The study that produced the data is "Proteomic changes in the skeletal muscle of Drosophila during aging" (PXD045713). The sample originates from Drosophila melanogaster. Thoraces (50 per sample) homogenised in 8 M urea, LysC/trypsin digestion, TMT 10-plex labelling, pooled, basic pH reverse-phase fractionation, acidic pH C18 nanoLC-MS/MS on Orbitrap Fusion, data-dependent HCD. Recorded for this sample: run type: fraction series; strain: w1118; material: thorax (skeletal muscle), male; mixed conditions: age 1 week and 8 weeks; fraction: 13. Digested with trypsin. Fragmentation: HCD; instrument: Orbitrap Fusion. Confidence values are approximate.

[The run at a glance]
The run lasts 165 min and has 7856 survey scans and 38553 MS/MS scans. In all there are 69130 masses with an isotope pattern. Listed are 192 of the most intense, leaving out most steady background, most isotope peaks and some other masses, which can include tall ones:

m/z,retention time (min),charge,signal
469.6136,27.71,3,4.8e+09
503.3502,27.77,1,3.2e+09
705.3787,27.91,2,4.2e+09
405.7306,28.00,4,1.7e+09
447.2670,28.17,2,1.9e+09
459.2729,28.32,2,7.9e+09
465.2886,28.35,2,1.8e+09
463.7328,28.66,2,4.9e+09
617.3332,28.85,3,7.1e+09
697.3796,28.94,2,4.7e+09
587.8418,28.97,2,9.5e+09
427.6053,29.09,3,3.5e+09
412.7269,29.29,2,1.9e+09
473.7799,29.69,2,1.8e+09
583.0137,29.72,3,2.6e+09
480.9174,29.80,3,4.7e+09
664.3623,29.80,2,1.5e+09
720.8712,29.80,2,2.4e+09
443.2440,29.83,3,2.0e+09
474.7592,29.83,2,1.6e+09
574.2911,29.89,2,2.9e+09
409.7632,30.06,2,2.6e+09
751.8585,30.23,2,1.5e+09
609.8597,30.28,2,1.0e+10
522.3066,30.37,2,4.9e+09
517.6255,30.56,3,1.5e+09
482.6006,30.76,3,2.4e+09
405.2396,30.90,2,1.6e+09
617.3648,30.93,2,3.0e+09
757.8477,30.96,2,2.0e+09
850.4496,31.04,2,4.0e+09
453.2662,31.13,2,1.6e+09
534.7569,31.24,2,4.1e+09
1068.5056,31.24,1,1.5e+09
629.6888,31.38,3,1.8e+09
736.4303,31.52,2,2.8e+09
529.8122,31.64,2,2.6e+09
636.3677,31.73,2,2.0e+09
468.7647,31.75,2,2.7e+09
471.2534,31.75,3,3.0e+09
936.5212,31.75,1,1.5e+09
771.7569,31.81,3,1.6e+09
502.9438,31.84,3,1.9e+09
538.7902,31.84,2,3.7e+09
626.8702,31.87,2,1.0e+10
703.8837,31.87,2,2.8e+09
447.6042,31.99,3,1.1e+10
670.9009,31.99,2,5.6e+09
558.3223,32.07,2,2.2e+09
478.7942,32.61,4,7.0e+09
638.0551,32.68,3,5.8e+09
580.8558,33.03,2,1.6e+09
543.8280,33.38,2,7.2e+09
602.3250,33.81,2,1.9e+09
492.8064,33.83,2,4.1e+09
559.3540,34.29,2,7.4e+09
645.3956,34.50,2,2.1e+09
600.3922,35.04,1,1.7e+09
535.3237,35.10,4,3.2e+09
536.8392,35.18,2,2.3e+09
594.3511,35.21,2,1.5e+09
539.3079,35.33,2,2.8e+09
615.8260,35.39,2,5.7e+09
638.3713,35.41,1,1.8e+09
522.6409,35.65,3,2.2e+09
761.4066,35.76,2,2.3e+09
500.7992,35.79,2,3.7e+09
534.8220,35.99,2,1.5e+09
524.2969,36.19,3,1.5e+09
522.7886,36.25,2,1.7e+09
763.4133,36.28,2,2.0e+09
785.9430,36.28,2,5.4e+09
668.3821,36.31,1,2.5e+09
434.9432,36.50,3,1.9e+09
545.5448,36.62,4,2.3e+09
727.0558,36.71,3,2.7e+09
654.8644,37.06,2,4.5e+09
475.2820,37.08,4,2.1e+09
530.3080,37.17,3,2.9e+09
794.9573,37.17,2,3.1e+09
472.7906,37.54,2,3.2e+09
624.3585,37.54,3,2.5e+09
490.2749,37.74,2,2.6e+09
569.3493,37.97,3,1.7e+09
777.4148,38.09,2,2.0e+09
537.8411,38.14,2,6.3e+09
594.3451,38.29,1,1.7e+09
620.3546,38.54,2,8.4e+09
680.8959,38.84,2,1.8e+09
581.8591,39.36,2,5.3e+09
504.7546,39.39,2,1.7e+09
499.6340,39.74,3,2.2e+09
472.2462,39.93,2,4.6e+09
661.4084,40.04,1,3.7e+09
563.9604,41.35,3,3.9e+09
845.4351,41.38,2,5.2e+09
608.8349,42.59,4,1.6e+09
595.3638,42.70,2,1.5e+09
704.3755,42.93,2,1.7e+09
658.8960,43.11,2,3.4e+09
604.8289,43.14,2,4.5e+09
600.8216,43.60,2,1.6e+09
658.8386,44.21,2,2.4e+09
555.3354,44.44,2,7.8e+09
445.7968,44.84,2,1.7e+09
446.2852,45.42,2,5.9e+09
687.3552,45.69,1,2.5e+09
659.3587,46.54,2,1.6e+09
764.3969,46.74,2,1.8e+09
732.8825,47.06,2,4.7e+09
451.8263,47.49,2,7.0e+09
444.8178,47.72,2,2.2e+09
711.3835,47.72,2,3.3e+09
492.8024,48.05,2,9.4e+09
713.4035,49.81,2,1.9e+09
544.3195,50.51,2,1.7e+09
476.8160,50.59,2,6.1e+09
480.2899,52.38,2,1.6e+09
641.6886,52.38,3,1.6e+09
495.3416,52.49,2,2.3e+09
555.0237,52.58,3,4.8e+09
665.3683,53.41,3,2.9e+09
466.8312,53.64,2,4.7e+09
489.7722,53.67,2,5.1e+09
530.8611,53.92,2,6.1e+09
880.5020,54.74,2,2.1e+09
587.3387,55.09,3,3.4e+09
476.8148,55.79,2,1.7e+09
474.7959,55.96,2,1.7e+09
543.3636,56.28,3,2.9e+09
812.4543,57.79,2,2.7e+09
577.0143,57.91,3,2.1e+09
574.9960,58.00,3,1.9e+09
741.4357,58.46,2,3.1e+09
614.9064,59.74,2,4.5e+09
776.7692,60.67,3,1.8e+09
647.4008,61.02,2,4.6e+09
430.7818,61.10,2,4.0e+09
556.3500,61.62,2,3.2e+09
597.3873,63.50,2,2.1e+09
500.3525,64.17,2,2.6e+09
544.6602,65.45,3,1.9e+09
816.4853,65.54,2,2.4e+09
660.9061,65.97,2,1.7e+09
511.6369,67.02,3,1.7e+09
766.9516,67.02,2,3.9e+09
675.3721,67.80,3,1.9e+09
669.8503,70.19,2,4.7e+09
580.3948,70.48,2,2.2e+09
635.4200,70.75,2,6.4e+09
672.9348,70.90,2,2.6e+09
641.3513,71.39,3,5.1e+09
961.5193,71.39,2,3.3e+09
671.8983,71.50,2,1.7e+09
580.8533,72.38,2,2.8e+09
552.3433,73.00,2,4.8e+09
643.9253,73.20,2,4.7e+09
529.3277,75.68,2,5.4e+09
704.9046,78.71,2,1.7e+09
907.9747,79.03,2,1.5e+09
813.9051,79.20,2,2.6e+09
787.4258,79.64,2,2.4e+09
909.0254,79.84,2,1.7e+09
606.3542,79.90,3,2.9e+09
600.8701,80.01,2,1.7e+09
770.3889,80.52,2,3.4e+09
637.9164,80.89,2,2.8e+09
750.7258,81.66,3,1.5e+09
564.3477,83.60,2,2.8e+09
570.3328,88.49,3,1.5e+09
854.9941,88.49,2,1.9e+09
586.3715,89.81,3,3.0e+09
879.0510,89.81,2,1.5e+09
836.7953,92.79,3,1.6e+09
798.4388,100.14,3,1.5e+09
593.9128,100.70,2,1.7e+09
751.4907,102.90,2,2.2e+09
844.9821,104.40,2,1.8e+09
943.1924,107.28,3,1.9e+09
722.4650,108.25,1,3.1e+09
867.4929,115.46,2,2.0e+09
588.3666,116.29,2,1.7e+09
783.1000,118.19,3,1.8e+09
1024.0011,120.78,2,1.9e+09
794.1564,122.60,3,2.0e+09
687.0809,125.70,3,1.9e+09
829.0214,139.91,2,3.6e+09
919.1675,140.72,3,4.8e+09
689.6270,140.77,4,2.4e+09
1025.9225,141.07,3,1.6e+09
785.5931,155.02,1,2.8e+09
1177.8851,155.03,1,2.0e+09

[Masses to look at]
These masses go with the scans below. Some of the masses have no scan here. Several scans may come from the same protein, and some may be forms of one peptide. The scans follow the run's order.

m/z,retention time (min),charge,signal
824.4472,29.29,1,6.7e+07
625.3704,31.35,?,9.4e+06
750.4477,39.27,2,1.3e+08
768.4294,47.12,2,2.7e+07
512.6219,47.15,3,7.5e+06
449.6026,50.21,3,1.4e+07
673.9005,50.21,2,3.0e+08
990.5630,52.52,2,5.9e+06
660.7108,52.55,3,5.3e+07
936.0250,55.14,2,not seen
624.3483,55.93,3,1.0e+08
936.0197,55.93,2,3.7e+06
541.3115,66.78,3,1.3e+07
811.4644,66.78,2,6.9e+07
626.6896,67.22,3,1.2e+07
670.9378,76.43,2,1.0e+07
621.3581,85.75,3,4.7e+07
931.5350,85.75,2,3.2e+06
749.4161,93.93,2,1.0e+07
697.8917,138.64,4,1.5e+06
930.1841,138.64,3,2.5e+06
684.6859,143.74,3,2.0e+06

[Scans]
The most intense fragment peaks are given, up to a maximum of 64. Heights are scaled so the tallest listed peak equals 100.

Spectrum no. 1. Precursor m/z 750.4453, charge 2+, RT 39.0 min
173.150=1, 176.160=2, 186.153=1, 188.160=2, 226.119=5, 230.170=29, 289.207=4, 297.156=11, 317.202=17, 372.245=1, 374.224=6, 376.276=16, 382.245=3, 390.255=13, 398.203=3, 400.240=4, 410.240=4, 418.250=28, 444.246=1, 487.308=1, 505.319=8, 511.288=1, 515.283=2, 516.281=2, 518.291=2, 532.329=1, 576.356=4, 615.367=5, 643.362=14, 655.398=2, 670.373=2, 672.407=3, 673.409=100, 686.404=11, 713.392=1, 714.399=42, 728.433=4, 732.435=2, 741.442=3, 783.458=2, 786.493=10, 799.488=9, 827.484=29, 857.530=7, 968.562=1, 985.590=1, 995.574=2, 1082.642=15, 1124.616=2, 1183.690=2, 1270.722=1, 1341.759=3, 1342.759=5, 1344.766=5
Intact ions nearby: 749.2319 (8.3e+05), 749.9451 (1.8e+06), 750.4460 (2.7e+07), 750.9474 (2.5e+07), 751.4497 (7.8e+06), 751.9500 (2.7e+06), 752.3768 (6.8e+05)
Ions assigned: 376.28 (y1 +K(tmt)), 505.32 (y2 +E), 576.36 (y3 +A), 673.41 (y4 +P), 786.49 (y5 +I), 857.53 (y6 +A), 985.59 (y7 +Q), 1082.64 (y8 +P), 1183.69 (y9 +T), 317.20 (b1 +(tmt)-S), 418.25 (b2 +T), 643.36 (b4 +PQ), 714.40 (b5 +A), 827.48 (b6 +I), 995.57 (b8 +PA), 1124.62 (b9 +E), 655.40 (y4-H2O), 968.56 (y7-NH3), 400.24 (b2-H2O), 289.21 (a1), 390.26 (a2), 487.31 (a3), 615.37 (a4), 686.40 (a5), 799.49 (a6), 741.44 (parent-H2O++), 226.12 (int(PQ)), 297.16 (int(PQA)), 398.20 (int(TPQA)), 410.24 (int(PQAI)), 230.17 (cleaved tag)
Rank 1: (tmt)-STPQAIPAEK(tmt)
P(correct): 0.99
Next best: nothing close
Source protein: HL01062p (nebu, Q9VU17)

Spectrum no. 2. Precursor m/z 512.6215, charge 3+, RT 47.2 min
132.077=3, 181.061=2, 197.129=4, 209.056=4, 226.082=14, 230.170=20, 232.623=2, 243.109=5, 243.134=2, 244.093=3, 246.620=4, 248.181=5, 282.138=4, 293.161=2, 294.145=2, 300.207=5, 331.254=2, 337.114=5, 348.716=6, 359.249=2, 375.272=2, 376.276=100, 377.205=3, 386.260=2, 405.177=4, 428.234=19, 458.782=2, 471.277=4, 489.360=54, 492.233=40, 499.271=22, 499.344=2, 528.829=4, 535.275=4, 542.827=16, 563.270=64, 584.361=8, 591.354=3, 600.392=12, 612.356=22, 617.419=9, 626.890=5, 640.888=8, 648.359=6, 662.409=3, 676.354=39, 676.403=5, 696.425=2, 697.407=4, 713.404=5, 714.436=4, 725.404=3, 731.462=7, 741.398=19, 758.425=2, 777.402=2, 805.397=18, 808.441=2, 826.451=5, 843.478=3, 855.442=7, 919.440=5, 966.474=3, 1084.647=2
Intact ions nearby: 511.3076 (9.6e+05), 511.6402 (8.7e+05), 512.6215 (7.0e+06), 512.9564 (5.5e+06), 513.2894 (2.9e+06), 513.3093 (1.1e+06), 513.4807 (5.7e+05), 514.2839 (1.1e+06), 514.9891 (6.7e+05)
Ions assigned: 376.28 (y1 +K(tmt)), 489.36 (y2 +L), 617.42 (y3 +Q), 731.46 (y4 +N), 377.21 (b1 +(tmt)-M(ox)), 492.23 (b2 +D), 563.27 (b3 +A), 676.35 (b4 +L), 805.40 (b5 +E), 919.44 (b6 +N), 359.25 (y1-NH3), 600.39 (y3-NH3), 714.44 (y4-NH3), 843.48 (y5-NH3), 428.23 (b2-CH4SO), 499.27 (b3-CH4SO), 612.36 (b4-CH4SO), 741.40 (b5-CH4SO), 855.44 (b6-CH4SO), 535.28 (a3), 648.36 (a4), 777.40 (a5), 226.08 (int(EN-H2O)), 243.11 (int(NQ)), 243.13 (int(LE)), 244.09 (int(EN)), 230.17 (cleaved tag)
Rank 1: (tmt)-M(ox)DALENQLK(tmt)
P(correct): 0.99
Next best: nothing close
Source protein: Tropomyosin-1, isoforms 33/34 (Tm1, P49455)

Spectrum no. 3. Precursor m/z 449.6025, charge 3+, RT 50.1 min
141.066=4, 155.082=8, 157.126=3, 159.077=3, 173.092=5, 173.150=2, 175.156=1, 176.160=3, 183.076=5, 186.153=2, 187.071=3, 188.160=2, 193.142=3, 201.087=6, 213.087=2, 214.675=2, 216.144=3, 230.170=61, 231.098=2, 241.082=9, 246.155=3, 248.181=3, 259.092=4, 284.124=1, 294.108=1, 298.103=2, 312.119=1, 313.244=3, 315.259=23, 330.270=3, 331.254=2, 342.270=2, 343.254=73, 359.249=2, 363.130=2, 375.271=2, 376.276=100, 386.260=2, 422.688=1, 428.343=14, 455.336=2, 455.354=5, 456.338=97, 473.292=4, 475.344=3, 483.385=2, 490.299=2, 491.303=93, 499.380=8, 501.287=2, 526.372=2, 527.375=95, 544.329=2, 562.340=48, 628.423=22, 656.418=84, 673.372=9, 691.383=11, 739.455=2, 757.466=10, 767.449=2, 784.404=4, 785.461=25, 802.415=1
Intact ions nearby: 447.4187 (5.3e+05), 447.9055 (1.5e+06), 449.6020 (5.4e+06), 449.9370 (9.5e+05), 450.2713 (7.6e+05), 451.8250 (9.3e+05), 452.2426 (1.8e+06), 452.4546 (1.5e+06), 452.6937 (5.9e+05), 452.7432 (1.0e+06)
Ions assigned: 376.28 (y1 +K(tmt)), 491.30 (y2 +D), 246.16 (y2++), 562.34 (y3 +A), 691.38 (y4 +E), 343.25 (b1 +(tmt)-L), 456.34 (b2 +I), 527.38 (b3 +A), 656.42 (b4 +E), 785.46 (b5 +E), 359.25 (y1-NH3), 473.29 (y2-H2O), 544.33 (y3-H2O), 673.37 (y4-H2O), 802.42 (y5-H2O), 767.45 (b5-H2O), 315.26 (a1), 428.34 (a2), 499.38 (a3), 628.42 (a4), 757.47 (a5), 159.08 (int(AD-CO)), 173.09 (int(AE-CO)), 183.08 (int(AE-H2O)), 187.07 (int(AD)), 201.09 (int(AE)), 231.10 (int(EE-CO)), 241.08 (int(EE-H2O)), 259.09 (int(EE)), 230.17 (cleaved tag)
Rank 1: (tmt)-LIAEEADK(tmt)
P(correct): 0.99
Next best: nothing close
Source protein: a variant or close relative of Tropomyosin-1, isoforms 33/34 (Tm1, P49455)

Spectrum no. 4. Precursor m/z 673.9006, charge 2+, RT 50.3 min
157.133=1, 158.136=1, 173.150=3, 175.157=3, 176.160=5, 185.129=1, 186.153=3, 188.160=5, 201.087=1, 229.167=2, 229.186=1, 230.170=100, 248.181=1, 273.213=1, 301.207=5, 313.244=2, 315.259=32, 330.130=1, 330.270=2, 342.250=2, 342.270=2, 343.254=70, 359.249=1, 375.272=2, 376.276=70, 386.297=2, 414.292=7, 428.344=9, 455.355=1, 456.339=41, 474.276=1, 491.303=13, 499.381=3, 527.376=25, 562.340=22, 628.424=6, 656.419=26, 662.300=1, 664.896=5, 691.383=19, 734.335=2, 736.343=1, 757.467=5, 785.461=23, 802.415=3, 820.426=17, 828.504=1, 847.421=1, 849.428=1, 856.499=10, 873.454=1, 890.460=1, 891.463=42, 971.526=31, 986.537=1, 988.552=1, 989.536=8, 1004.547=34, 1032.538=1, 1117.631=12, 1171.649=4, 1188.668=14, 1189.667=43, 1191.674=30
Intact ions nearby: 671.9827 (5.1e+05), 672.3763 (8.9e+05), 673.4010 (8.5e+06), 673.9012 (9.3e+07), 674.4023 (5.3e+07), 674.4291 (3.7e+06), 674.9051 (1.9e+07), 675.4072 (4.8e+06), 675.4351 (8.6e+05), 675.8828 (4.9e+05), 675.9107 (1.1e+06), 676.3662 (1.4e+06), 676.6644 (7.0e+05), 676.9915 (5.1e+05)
The same neutral mass as scan 3, at another charge and at about the same time. The peaks in common include scan 3's b2, b3, b4, b5, y1, y2, y3 and y4.
Ions assigned: 376.28 (y1 +K(tmt)), 491.30 (y2 +D), 562.34 (y3 +A), 691.38 (y4 +E), 820.43 (y5 +E), 891.46 (y6 +A), 1004.55 (y7 +I), 343.25 (b1 +(tmt)-L), 456.34 (b2 +I), 527.38 (b3 +A), 656.42 (b4 +E), 785.46 (b5 +E), 856.50 (b6 +A), 971.53 (b7 +D), 359.25 (y1-NH3), 474.28 (y2-NH3), 802.42 (y5-H2O), 873.45 (y6-H2O), 986.54 (y7-H2O), 315.26 (a1), 428.34 (a2), 499.38 (a3), 628.42 (a4), 757.47 (a5), 828.50 (a6), 664.90 (parent-H2O++), 157.13 (int(IA-CO)), 185.13 (int(IA)), 201.09 (int(AE)), 330.13 (int(AEE)), 230.17 (cleaved tag)
Rank 1: (tmt)-LIAEEADK(tmt)
P(correct): 0.99
Next best: nothing close
Source protein: a variant or close relative of Tropomyosin-1, isoforms 33/34 (Tm1, P49455)

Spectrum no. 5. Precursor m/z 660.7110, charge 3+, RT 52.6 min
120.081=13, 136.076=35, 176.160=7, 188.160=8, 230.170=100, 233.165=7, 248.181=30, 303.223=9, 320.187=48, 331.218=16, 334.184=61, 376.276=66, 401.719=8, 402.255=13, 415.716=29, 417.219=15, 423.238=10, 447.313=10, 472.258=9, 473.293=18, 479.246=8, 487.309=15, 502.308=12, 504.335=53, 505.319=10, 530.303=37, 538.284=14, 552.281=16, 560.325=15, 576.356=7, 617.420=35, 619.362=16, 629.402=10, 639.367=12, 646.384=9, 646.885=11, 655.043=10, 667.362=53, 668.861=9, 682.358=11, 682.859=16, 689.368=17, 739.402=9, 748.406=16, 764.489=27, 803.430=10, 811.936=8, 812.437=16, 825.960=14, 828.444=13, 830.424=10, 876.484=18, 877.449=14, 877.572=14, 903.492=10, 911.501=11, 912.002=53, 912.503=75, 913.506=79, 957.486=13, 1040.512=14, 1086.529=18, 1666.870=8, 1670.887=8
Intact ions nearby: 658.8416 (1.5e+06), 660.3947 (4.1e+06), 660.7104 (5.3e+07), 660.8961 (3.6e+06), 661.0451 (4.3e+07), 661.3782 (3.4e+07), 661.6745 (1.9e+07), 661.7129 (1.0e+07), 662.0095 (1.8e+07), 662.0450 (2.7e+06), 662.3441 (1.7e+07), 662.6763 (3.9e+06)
Ions assigned: 376.28 (y1 +K(tmt)), 504.34 (y2 +Q), 617.42 (y3 +I), 764.49 (y4 +F), 877.57 (y5 +L), 646.38 (y8++ +REE), 331.22 (b1 +(tmt)-T), 402.26 (b2 +A), 473.29 (b3 +A), 560.33 (b4 +S), 689.37 (b5 +E), 423.24 (b6++ +R), 552.28 (b8++ +EE), 682.36 (b10++ +LF), 487.31 (y2-NH3), 828.44 (b6-NH3), 957.49 (b7-NH3), 479.25 (b7-NH3++), 1086.53 (b8-NH3), 303.22 (a1), 120.08 (imm. F), 230.17 (cleaved tag), 646.89 (y8++ isotope), 682.86 (b10++ isotope)
Rank 1: (tmt)-TAASEREELFIQK(tmt)
P(correct): 0.99
Next best: nothing close
Source protein: Well-rounded, isoform B (wrd, Q8IN89)

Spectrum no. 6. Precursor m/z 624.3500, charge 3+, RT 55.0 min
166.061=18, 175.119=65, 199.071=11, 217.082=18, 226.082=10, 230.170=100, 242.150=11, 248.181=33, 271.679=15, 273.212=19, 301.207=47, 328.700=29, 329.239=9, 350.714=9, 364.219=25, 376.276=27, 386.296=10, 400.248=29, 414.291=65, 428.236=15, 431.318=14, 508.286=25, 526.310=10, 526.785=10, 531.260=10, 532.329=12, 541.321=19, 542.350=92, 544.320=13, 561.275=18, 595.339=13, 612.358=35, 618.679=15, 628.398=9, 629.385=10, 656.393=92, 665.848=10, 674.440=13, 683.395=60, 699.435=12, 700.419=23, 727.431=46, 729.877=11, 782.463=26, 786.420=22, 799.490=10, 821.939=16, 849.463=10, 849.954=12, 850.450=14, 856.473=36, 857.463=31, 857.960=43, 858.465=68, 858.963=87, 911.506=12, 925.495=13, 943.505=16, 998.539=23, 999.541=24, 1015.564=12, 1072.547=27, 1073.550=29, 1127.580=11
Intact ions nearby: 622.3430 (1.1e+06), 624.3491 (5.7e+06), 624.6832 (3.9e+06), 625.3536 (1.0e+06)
Ions assigned: 175.12 (y1 +R), 629.39 (y5), 700.42 (y6 +A), 350.71 (y6++), 799.49 (y7 +V), 400.25 (y7++), 1015.56 (y9 +SE), 508.29 (y9++), 301.21 (b1 +(tmt)-A), 414.29 (b2 +L), 542.35 (b3 +Q), 656.39 (b4 +N), 727.43 (b5 +A), 856.47 (b6 +E), 943.51 (b7 +S), 1072.55 (b8 +E), 428.24 (y3-NH3), 541.32 (y4-NH3), 612.36 (y5-NH3), 683.40 (y6-NH3), 782.46 (y7-NH3), 911.51 (y8-NH3), 998.54 (y9-NH3), 1127.58 (y10-NH3), 925.50 (b7-H2O), 273.21 (a1), 386.30 (a2), 628.40 (a4), 699.44 (a5), 618.68 (parent-NH3+++), 199.07 (int(ES-H2O)), 217.08 (int(ES)), 242.15 (int(LQ)), 230.17 (cleaved tag), 999.54 (y9-NH3 isotope), 1073.55 (b8 isotope)
Rank 1: (tmt)-ALQNAESEVAALNRR
P(correct): 0.99
Next best: nothing close
Source protein: Tropomyosin-1, isoforms 33/34 (Tm1, P49455)

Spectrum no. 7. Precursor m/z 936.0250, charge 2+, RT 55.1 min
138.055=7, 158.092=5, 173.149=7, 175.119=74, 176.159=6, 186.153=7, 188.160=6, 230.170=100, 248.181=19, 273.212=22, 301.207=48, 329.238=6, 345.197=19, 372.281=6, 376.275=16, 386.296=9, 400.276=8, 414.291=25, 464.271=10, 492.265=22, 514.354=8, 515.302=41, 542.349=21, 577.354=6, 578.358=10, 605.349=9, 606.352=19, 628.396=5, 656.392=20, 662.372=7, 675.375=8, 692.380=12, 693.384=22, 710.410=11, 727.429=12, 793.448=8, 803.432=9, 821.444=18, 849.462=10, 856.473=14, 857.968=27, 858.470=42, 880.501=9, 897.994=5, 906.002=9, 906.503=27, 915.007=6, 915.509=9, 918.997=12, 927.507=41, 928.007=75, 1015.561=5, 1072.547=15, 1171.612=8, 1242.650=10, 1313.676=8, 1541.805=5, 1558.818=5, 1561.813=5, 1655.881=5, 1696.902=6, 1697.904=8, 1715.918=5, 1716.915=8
The same neutral mass as scan 6, at another charge and at about the same time. Shared peaks include scan 6's b2, b3, b4, b5, b6, b8, y1 and y9.
Ions assigned: 175.12 (y1 +R), 1015.56 (y9), 301.21 (b1 +(tmt)-A), 414.29 (b2 +L), 542.35 (b3 +Q), 656.39 (b4 +N), 727.43 (b5 +A), 856.47 (b6 +E), 1072.55 (b8 +SE), 1171.61 (b9 +V), 1242.65 (b10 +A), 1313.68 (b11 +A), 1696.90 (b14 +LNR), 158.09 (y1-NH3), 273.21 (a1), 386.30 (a2), 514.35 (a3), 628.40 (a4), 927.51 (parent-NH3++), 230.17 (cleaved tag), 928.01 (parent-NH3++ isotope), 1697.90 (b14 isotope)
Rank 1: (tmt)-ALQNAESEVAALNRR
P(correct): 0.90
Next best: nothing close
Source protein: Tropomyosin-1, isoforms 33/34 (Tm1, P49455)

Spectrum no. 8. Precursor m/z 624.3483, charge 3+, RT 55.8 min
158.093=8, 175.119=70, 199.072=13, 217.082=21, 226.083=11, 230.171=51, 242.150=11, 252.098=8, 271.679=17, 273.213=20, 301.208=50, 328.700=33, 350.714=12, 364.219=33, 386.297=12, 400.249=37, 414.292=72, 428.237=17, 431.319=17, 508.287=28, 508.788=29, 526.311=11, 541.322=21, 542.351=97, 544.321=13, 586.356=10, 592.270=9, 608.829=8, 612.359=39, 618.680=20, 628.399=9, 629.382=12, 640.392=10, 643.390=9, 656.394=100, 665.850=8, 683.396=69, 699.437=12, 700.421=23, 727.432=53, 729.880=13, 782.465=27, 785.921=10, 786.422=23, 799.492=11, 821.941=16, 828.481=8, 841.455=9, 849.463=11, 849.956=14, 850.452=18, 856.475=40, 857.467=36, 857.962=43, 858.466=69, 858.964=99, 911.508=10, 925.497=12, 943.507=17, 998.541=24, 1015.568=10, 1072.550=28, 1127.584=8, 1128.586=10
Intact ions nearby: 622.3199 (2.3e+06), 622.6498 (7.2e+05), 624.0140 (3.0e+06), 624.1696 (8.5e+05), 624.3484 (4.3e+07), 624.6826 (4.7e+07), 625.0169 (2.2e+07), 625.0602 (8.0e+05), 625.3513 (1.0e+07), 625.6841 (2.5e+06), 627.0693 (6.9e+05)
Same precursor as scan 6. The peaks in common include that scan's y1, y5, y6, y6++, y7, y7++, y9 and y9++.
Ions assigned: 175.12 (y1 +R), 629.38 (y5), 700.42 (y6 +A), 350.71 (y6++), 799.49 (y7 +V), 400.25 (y7++), 1015.57 (y9 +SE), 508.29 (y9++), 785.92 (y14++), 301.21 (b1 +(tmt)-A), 414.29 (b2 +L), 542.35 (b3 +Q), 656.39 (b4 +N), 727.43 (b5 +A), 856.48 (b6 +E), 943.51 (b7 +S), 1072.55 (b8 +E), 158.09 (y1-NH3), 428.24 (y3-NH3), 541.32 (y4-NH3), 612.36 (y5-NH3), 683.40 (y6-NH3), 782.47 (y7-NH3), 911.51 (y8-NH3), 998.54 (y9-NH3), 1127.58 (y10-NH3), 925.50 (b7-H2O), 273.21 (a1), 386.30 (a2), 628.40 (a4), 699.44 (a5), 828.48 (a6), 618.68 (parent-NH3+++), 199.07 (int(ES-H2O)), 217.08 (int(ES)), 242.15 (int(LQ)), 230.17 (cleaved tag), 508.79 (y9++ isotope), 1128.59 (y10-NH3 isotope)
Rank 1: (tmt)-ALQNAESEVAALNRR
P(correct): 0.99
Next best: nothing close
Source protein: Tropomyosin-1, isoforms 33/34 (Tm1, P49455)

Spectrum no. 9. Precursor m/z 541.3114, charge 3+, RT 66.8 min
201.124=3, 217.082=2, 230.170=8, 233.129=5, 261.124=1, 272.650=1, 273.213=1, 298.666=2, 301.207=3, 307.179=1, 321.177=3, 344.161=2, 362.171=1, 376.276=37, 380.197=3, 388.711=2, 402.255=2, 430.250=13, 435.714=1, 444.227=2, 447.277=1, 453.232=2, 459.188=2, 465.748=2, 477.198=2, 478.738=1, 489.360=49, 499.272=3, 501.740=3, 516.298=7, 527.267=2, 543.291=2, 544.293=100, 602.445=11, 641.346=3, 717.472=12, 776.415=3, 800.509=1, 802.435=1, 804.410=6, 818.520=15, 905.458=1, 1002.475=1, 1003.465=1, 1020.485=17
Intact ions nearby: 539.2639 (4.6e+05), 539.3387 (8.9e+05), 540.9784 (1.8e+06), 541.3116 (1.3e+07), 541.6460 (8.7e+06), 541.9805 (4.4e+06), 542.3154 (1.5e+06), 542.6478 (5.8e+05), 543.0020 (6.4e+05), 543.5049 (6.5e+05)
Ions assigned: 376.28 (y1 +K(tmt)), 489.36 (y2 +I), 602.45 (y3 +I), 717.47 (y4 +D), 818.52 (y5 +T), 301.21 (b1 +(tmt)-A), 430.25 (b2 +E), 544.29 (b3 +N), 641.35 (b4 +P), 804.41 (b5 +Y), 905.46 (b6 +T), 1020.49 (b7 +D), 800.51 (y5-H2O), 527.27 (b3-NH3), 1002.48 (b7-H2O), 1003.47 (b7-NH3), 273.21 (a1), 402.26 (a2), 516.30 (a3), 776.42 (a5), 217.08 (int(TD)), 233.13 (int(PY-CO)), 261.12 (int(PY)), 344.16 (int(PYT-H2O)), 362.17 (int(PYT)), 477.20 (int(PYTD)), 230.17 (cleaved tag)
Rank 1: (tmt)-AENPYTDIIK(tmt)
P(correct): 0.99
Next best: nothing close
Source protein: Dynein light intermediate chain (Dlic, Q9VZ20)

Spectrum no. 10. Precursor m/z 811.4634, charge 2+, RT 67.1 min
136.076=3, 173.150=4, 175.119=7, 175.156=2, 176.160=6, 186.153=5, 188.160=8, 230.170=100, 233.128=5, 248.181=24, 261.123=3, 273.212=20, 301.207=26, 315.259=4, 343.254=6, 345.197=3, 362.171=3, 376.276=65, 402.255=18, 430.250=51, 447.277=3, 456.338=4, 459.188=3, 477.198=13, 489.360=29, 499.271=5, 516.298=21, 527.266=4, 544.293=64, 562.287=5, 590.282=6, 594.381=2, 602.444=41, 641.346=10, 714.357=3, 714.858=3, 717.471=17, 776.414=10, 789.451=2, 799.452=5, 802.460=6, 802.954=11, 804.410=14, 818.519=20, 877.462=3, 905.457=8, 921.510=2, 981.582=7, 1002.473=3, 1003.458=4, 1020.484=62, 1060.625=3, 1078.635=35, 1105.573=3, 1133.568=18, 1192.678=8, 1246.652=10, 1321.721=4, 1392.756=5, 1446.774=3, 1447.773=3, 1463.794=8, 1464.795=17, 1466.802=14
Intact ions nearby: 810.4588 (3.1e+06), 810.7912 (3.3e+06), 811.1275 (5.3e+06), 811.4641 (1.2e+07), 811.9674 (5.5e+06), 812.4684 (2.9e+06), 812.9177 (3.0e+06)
Same neutral mass as scan 9, at another charge and at about the same time. Recurring here: scan 9's b5, b6, b7, y1, y2, y3, y4 and y5.
Ions assigned: 376.28 (y1 +K(tmt)), 489.36 (y2 +I), 602.44 (y3 +I), 717.47 (y4 +D), 818.52 (y5 +T), 981.58 (y6 +Y), 1078.64 (y7 +P), 1192.68 (y8 +N), 1321.72 (y9 +E), 301.21 (b1 +(tmt)-A), 430.25 (b2 +E), 544.29 (b3 +N), 641.35 (b4 +P), 804.41 (b5 +Y), 905.46 (b6 +T), 1020.48 (b7 +D), 1133.57 (b8 +I), 1246.65 (b9 +I), 1060.63 (y7-H2O), 527.27 (b3-NH3), 1002.47 (b7-H2O), 1003.46 (b7-NH3), 273.21 (a1), 402.26 (a2), 516.30 (a3), 776.41 (a5), 877.46 (a6), 1105.57 (a8), 802.46 (parent-H2O++), 802.95 (parent-NH3++), 233.13 (int(PY-CO)), 261.12 (int(PY)), 362.17 (int(PYT)), 477.20 (int(PYTD)), 590.28 (int(PYTDI)), 136.08 (imm. Y), 230.17 (cleaved tag)
Rank 1: (tmt)-AENPYTDIIK(tmt)
P(correct): 0.99
Next best: nothing close
Source protein: Dynein light intermediate chain (Dlic, Q9VZ20)

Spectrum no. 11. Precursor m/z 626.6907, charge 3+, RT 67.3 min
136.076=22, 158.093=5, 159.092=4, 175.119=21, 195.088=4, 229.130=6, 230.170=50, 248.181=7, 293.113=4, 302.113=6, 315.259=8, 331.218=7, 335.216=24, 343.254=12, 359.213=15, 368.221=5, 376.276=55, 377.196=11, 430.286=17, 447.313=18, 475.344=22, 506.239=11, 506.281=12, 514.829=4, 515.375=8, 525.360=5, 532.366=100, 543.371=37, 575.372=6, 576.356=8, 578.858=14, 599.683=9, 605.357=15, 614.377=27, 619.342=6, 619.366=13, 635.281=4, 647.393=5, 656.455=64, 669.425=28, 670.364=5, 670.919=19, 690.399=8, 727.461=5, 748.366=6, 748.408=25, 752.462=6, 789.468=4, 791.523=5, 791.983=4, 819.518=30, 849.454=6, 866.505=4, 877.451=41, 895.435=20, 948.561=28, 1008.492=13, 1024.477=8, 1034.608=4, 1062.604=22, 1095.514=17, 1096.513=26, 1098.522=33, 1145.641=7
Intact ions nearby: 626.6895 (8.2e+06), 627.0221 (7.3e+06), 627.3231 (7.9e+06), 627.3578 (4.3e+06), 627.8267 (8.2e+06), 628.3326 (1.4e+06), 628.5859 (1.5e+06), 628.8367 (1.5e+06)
Ions assigned: 376.28 (y1 +K(tmt)), 475.34 (y2 +V), 532.37 (y3 +G), 669.43 (y4 +H), 335.22 (y4++), 343.25 (b1 +(tmt)-I), 430.29 (b2 +S), 543.37 (b3 +I), 656.46 (b4 +L), 819.52 (b5 +Y), 948.56 (b6 +E), 1062.60 (b7 +N), 752.46 (y5-CH4SO), 866.51 (y6-CH4SO), 525.36 (b3-H2O), 1145.64 (b8-CH4SO), 315.26 (a1), 515.38 (a3), 791.52 (a5), 1034.61 (a7), 605.36 (parent-CH4SO+++), 195.09 (int(HG)), 293.11 (int(YE)), 136.08 (imm. Y), 230.17 (cleaved tag)
Rank 1: (tmt)-ISILYENM(ox)HGVK(tmt)
P(correct): 0.99
Next best: nothing close
Source protein: Dynein light intermediate chain (Dlic, Q9VZ20)

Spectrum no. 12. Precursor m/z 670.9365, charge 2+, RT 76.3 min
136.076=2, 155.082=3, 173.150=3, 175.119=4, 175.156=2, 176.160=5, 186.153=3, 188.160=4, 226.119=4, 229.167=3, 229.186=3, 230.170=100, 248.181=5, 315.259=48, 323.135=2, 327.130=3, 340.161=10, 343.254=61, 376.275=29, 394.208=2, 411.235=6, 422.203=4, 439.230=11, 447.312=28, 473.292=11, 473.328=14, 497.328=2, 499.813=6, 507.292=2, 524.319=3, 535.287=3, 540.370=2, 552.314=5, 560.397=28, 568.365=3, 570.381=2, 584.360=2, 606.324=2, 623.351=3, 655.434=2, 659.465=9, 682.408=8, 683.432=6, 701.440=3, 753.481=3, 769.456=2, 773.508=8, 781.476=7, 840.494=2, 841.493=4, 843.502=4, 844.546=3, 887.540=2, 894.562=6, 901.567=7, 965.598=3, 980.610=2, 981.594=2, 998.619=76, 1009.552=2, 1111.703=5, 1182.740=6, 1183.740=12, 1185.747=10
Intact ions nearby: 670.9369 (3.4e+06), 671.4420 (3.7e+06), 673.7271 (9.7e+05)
Ions assigned: 376.28 (y1 +K(tmt)), 447.31 (y2 +A), 560.40 (y3 +L), 659.47 (y4 +V), 773.51 (y5 +N), 844.55 (y6 +A), 901.57 (y7 +G), 998.62 (y8 +P), 499.81 (y8++), 343.25 (b1 +(tmt)-L), 497.33 (b3 +PG), 568.37 (b4 +A), 682.41 (b5 +N), 781.48 (b6 +V), 894.56 (b7 +L), 965.60 (b8 +A), 981.59 (y8-NH3), 315.26 (a1), 540.37 (a4), 753.48 (a6), 155.08 (int(PG)), 226.12 (int(PGA)), 340.16 (int(PGAN)), 439.23 (int(PGANV)), 552.31 (int(PGANVL)), 230.17 (cleaved tag)
Rank 1: (tmt)-LPGANVLAK(tmt)
P(correct): 0.99
Next best: nothing close
Source protein: BcDNA.GH06032 (BcDNA.GH06032, Q9Y139)

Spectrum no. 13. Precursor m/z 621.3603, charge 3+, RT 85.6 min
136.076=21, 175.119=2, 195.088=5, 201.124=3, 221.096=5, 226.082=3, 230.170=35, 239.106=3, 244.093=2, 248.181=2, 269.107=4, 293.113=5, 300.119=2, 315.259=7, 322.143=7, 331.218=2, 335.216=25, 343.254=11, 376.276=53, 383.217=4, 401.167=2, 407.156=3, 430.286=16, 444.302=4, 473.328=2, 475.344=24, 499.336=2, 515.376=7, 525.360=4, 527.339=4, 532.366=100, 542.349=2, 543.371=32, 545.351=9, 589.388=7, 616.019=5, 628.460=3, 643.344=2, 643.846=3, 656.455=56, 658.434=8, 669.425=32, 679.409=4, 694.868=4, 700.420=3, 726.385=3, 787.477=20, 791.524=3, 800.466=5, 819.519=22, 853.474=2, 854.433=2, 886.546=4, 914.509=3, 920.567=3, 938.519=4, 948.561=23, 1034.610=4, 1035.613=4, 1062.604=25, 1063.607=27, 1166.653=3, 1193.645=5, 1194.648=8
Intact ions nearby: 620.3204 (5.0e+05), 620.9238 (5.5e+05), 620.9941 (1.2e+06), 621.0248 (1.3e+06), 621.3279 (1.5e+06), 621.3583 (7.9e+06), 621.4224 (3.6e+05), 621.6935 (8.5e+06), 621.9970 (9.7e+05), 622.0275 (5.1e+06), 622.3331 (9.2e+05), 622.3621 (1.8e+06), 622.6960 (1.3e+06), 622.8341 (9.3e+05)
Relative to scan 11, this peptide measures about 15.99 Da lighter. Recurring here: scan 11's b5, b6, b7, y1, y2, y3, y4 and y4++.
Ions assigned: 376.28 (y1 +K(tmt)), 475.34 (y2 +V), 532.37 (y3 +G), 669.43 (y4 +H), 335.22 (y4++), 800.47 (y5 +M), 914.51 (y6 +N), 343.25 (b1 +(tmt)-I), 430.29 (b2 +S), 543.37 (b3 +I), 656.46 (b4 +L), 819.52 (b5 +Y), 948.56 (b6 +E), 1062.60 (b7 +N), 1193.65 (b8 +M), 525.36 (b3-H2O), 315.26 (a1), 515.38 (a3), 628.46 (a4), 791.52 (a5), 920.57 (a6), 1034.61 (a7), 195.09 (int(HG)), 201.12 (int(SI)), 226.08 (int(EN-H2O)), 244.09 (int(EN)), 269.11 (int(MH)), 293.11 (int(YE)), 407.16 (int(YEN)), 136.08 (imm. Y), 230.17 (cleaved tag), 1035.61 (a7 isotope), 1063.61 (b7 isotope)
Rank 1: (tmt)-ISILYENMHGVK(tmt)
P(correct): 0.99
Next best: nothing close
Source protein: Dynein light intermediate chain (Dlic, Q9VZ20)

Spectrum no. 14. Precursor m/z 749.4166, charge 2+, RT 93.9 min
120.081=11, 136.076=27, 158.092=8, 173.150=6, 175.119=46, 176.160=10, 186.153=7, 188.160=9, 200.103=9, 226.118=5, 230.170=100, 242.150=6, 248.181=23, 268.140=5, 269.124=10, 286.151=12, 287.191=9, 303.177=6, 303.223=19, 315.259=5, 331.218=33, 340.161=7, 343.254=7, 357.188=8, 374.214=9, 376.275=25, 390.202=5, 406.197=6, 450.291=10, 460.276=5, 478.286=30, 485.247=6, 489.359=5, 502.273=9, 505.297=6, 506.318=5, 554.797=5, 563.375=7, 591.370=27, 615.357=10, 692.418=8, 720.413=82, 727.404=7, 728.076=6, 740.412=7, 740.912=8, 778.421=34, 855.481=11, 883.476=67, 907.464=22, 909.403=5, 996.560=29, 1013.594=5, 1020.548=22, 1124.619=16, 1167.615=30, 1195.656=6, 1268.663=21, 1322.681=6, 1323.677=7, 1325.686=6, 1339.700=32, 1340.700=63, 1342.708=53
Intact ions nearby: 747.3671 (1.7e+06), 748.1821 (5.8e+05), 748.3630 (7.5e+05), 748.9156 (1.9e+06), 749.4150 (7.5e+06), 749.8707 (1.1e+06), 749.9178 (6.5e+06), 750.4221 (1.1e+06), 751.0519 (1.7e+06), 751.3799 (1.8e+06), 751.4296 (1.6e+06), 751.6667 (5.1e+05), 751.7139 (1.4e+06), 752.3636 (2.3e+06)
Ions assigned: 175.12 (y1 +R), 303.18 (y2 +Q), 374.21 (y3 +A), 502.27 (y4 +Q), 615.36 (y5 +L), 778.42 (y6 +Y), 907.46 (y7 +E), 1020.55 (y8 +L), 1167.62 (y9 +F), 331.22 (b1 +(tmt)-T), 478.29 (b2 +F), 591.37 (b3 +L), 720.41 (b4 +E), 883.48 (b5 +Y), 996.56 (b6 +L), 1124.62 (b7 +Q), 1195.66 (b8 +A), 158.09 (y1-NH3), 286.15 (y2-NH3), 357.19 (y3-NH3), 485.25 (y4-NH3), 460.28 (b2-H2O), 303.22 (a1), 450.29 (a2), 563.38 (a3), 692.42 (a4), 855.48 (a5), 740.41 (parent-H2O++), 200.10 (int(QA)), 242.15 (int(LQ)), 390.20 (int(FLE)), 406.20 (int(LEY)), 120.08 (imm. F), 136.08 (imm. Y), 230.17 (cleaved tag), 740.91 (parent-H2O++ isotope)
Rank 1: (tmt)-TFLEYLQAQR
P(correct): 0.99
Next best: nothing close
Source protein: Rab proteins geranylgeranyltransferase component A (Rep, Q9V8W3)

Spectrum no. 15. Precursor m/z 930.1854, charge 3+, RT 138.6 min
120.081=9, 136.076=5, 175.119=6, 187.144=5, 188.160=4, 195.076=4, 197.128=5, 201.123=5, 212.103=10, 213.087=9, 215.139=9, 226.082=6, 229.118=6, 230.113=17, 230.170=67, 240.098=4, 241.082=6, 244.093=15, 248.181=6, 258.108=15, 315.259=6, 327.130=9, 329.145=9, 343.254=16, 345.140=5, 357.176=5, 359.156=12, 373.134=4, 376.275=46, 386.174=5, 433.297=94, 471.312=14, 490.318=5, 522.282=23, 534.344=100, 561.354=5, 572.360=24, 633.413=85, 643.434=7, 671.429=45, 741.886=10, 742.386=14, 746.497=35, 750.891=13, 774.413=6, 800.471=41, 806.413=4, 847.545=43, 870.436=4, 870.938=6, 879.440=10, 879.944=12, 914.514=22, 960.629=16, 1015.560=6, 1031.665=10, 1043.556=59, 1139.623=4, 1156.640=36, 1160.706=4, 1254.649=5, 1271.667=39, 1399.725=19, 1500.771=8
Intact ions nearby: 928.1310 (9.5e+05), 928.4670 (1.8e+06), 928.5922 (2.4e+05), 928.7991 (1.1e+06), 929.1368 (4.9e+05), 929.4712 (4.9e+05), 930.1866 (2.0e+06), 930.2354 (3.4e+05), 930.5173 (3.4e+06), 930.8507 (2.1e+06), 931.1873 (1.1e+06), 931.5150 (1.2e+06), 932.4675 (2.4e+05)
Ions assigned: 376.28 (y1 +K(tmt)), 433.30 (y2 +G), 534.34 (y3 +T), 633.41 (y4 +V), 746.50 (y5 +L), 847.55 (y6 +T), 960.63 (y7 +L), 1031.67 (y8 +A), 1160.71 (y9 +E), 343.25 (b1 +(tmt)-I), 471.31 (b2 +Q), 572.36 (b3 +T), 671.43 (b4 +V), 800.47 (b5 +E), 914.51 (b6 +N), 1043.56 (b7 +E), 1156.64 (b8 +L), 1271.67 (b9 +D), 1399.73 (b10 +Q), 1500.77 (b11 +T), 1139.62 (b8-NH3), 1254.65 (b9-NH3), 315.26 (a1), 643.43 (a4), 1015.56 (a7), 187.14 (int(LT-CO)), 197.13 (int(LT-H2O)), 201.12 (int(TV)), 212.10 (int(QT-H2O)), 215.14 (int(LT)), 226.08 (int(EN-H2O)), 229.12 (int(VE)), 230.11 (int(QT)), 240.10 (int(QE-H2O)), 244.09 (int(EN)), 258.11 (int(QE)), 327.13 (int(DQT-H2O)), 329.15 (int(QEA)), 345.14 (int(DQT)), 357.18 (int(NEL)), 359.16 (int(TQE)), 373.13 (int(ENE)), 230.17 (cleaved tag)
Rank 1: (tmt)-IQTVENELDQTQEALTLVTGK(tmt)
P(correct): 0.99
Next best: nothing close
Source protein: Tropomyosin-1, isoforms 33/34 (Tm1, P49455)

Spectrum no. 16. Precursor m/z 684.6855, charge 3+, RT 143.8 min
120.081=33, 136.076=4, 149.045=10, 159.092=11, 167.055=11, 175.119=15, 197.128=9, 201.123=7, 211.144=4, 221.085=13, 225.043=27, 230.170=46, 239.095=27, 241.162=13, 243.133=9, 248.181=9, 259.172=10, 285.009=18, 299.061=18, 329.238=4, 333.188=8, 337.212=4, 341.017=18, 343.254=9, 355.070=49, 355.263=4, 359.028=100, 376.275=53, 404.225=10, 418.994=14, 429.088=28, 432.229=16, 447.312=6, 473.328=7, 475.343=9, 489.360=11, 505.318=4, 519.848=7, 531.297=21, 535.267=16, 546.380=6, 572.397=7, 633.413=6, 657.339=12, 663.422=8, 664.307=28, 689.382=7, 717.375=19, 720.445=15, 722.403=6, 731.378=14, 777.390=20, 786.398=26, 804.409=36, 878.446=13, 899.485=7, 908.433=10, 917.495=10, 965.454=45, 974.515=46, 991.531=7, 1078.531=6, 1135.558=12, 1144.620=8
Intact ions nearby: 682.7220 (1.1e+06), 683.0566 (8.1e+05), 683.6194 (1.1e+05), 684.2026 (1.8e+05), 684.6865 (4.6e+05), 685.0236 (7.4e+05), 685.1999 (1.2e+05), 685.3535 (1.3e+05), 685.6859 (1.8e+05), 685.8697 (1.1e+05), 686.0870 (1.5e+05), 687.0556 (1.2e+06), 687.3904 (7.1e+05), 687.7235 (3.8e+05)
Ions assigned: 175.12 (y1 +R), 333.19 (y3 +TG), 404.23 (y4 +A), 535.27 (y5 +M), 664.31 (y6 +E), 777.39 (y7 +I), 908.43 (y8 +M), 965.45 (y9 +G), 1078.53 (y10 +I), 1135.56 (y11 +G), 432.23 (b2 +(tmt)-SD), 531.30 (b3 +V), 717.38 (b4 +W), 804.41 (b5 +S), 917.50 (b6 +L), 974.52 (b7 +G), 1144.62 (b9 +IG), 786.40 (b5-H2O), 899.49 (b6-H2O), 689.38 (a4), 159.09 (imm. W), 230.17 (cleaved tag)
Rank 1: (tmt)-SDVWSLGIGMIEMATGR
P(correct): 0.99
Next best: nothing close
Source protein: mitogen-activated protein kinase kinase (lic, Q9U983)

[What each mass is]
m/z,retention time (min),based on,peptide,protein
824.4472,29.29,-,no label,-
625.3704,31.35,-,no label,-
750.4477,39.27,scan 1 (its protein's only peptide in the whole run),(tmt)-STPQAIPAEK(tmt),nebu (rests on one peptide)
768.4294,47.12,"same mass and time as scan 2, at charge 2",(tmt)-M(ox)DALENQLK(tmt),Tm1
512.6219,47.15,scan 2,(tmt)-M(ox)DALENQLK(tmt),Tm1
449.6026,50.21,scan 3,(tmt)-LIAEEADK(tmt),a variant or close relative of Tm1
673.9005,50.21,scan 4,(tmt)-LIAEEADK(tmt),a variant or close relative of Tm1
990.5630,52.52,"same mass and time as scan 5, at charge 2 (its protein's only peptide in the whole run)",(tmt)-TAASEREELFIQK(tmt),wrd (rests on one peptide)
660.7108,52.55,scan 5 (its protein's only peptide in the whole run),(tmt)-TAASEREELFIQK(tmt),wrd (rests on one peptide)
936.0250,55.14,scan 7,(tmt)-ALQNAESEVAALNRR,Tm1
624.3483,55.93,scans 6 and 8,(tmt)-ALQNAESEVAALNRR,Tm1
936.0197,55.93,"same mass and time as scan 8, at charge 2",(tmt)-ALQNAESEVAALNRR,Tm1
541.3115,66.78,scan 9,(tmt)-AENPYTDIIK(tmt),Dlic
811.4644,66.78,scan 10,(tmt)-AENPYTDIIK(tmt),Dlic
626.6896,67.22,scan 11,(tmt)-ISILYENM(ox)HGVK(tmt),Dlic
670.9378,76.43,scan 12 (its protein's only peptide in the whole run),(tmt)-LPGANVLAK(tmt),BcDNA.GH06032 (Q9Y139) (rests on one peptide)
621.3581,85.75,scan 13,(tmt)-ISILYENMHGVK(tmt),Dlic
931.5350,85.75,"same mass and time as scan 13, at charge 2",(tmt)-ISILYENMHGVK(tmt),Dlic
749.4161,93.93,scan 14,(tmt)-TFLEYLQAQR,Rep
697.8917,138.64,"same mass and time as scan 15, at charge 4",(tmt)-IQTVENELDQTQEALTLVTGK(tmt),Tm1
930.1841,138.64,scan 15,(tmt)-IQTVENELDQTQEALTLVTGK(tmt),Tm1
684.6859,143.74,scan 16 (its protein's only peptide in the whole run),(tmt)-SDVWSLGIGMIEMATGR,lic (rests on one peptide)

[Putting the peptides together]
- Scans 2, 3, 4, 6, 7, 8 and 15: 4 peptides of Tropomyosin-1, isoforms 33/34 (Tm1, P49455) or of its close relatives.
- Scans 9, 10, 11 and 13: 2 peptides of Dynein light intermediate chain (Dlic, Q9VZ20). These scans cover residues 315-336 of its 493 residues.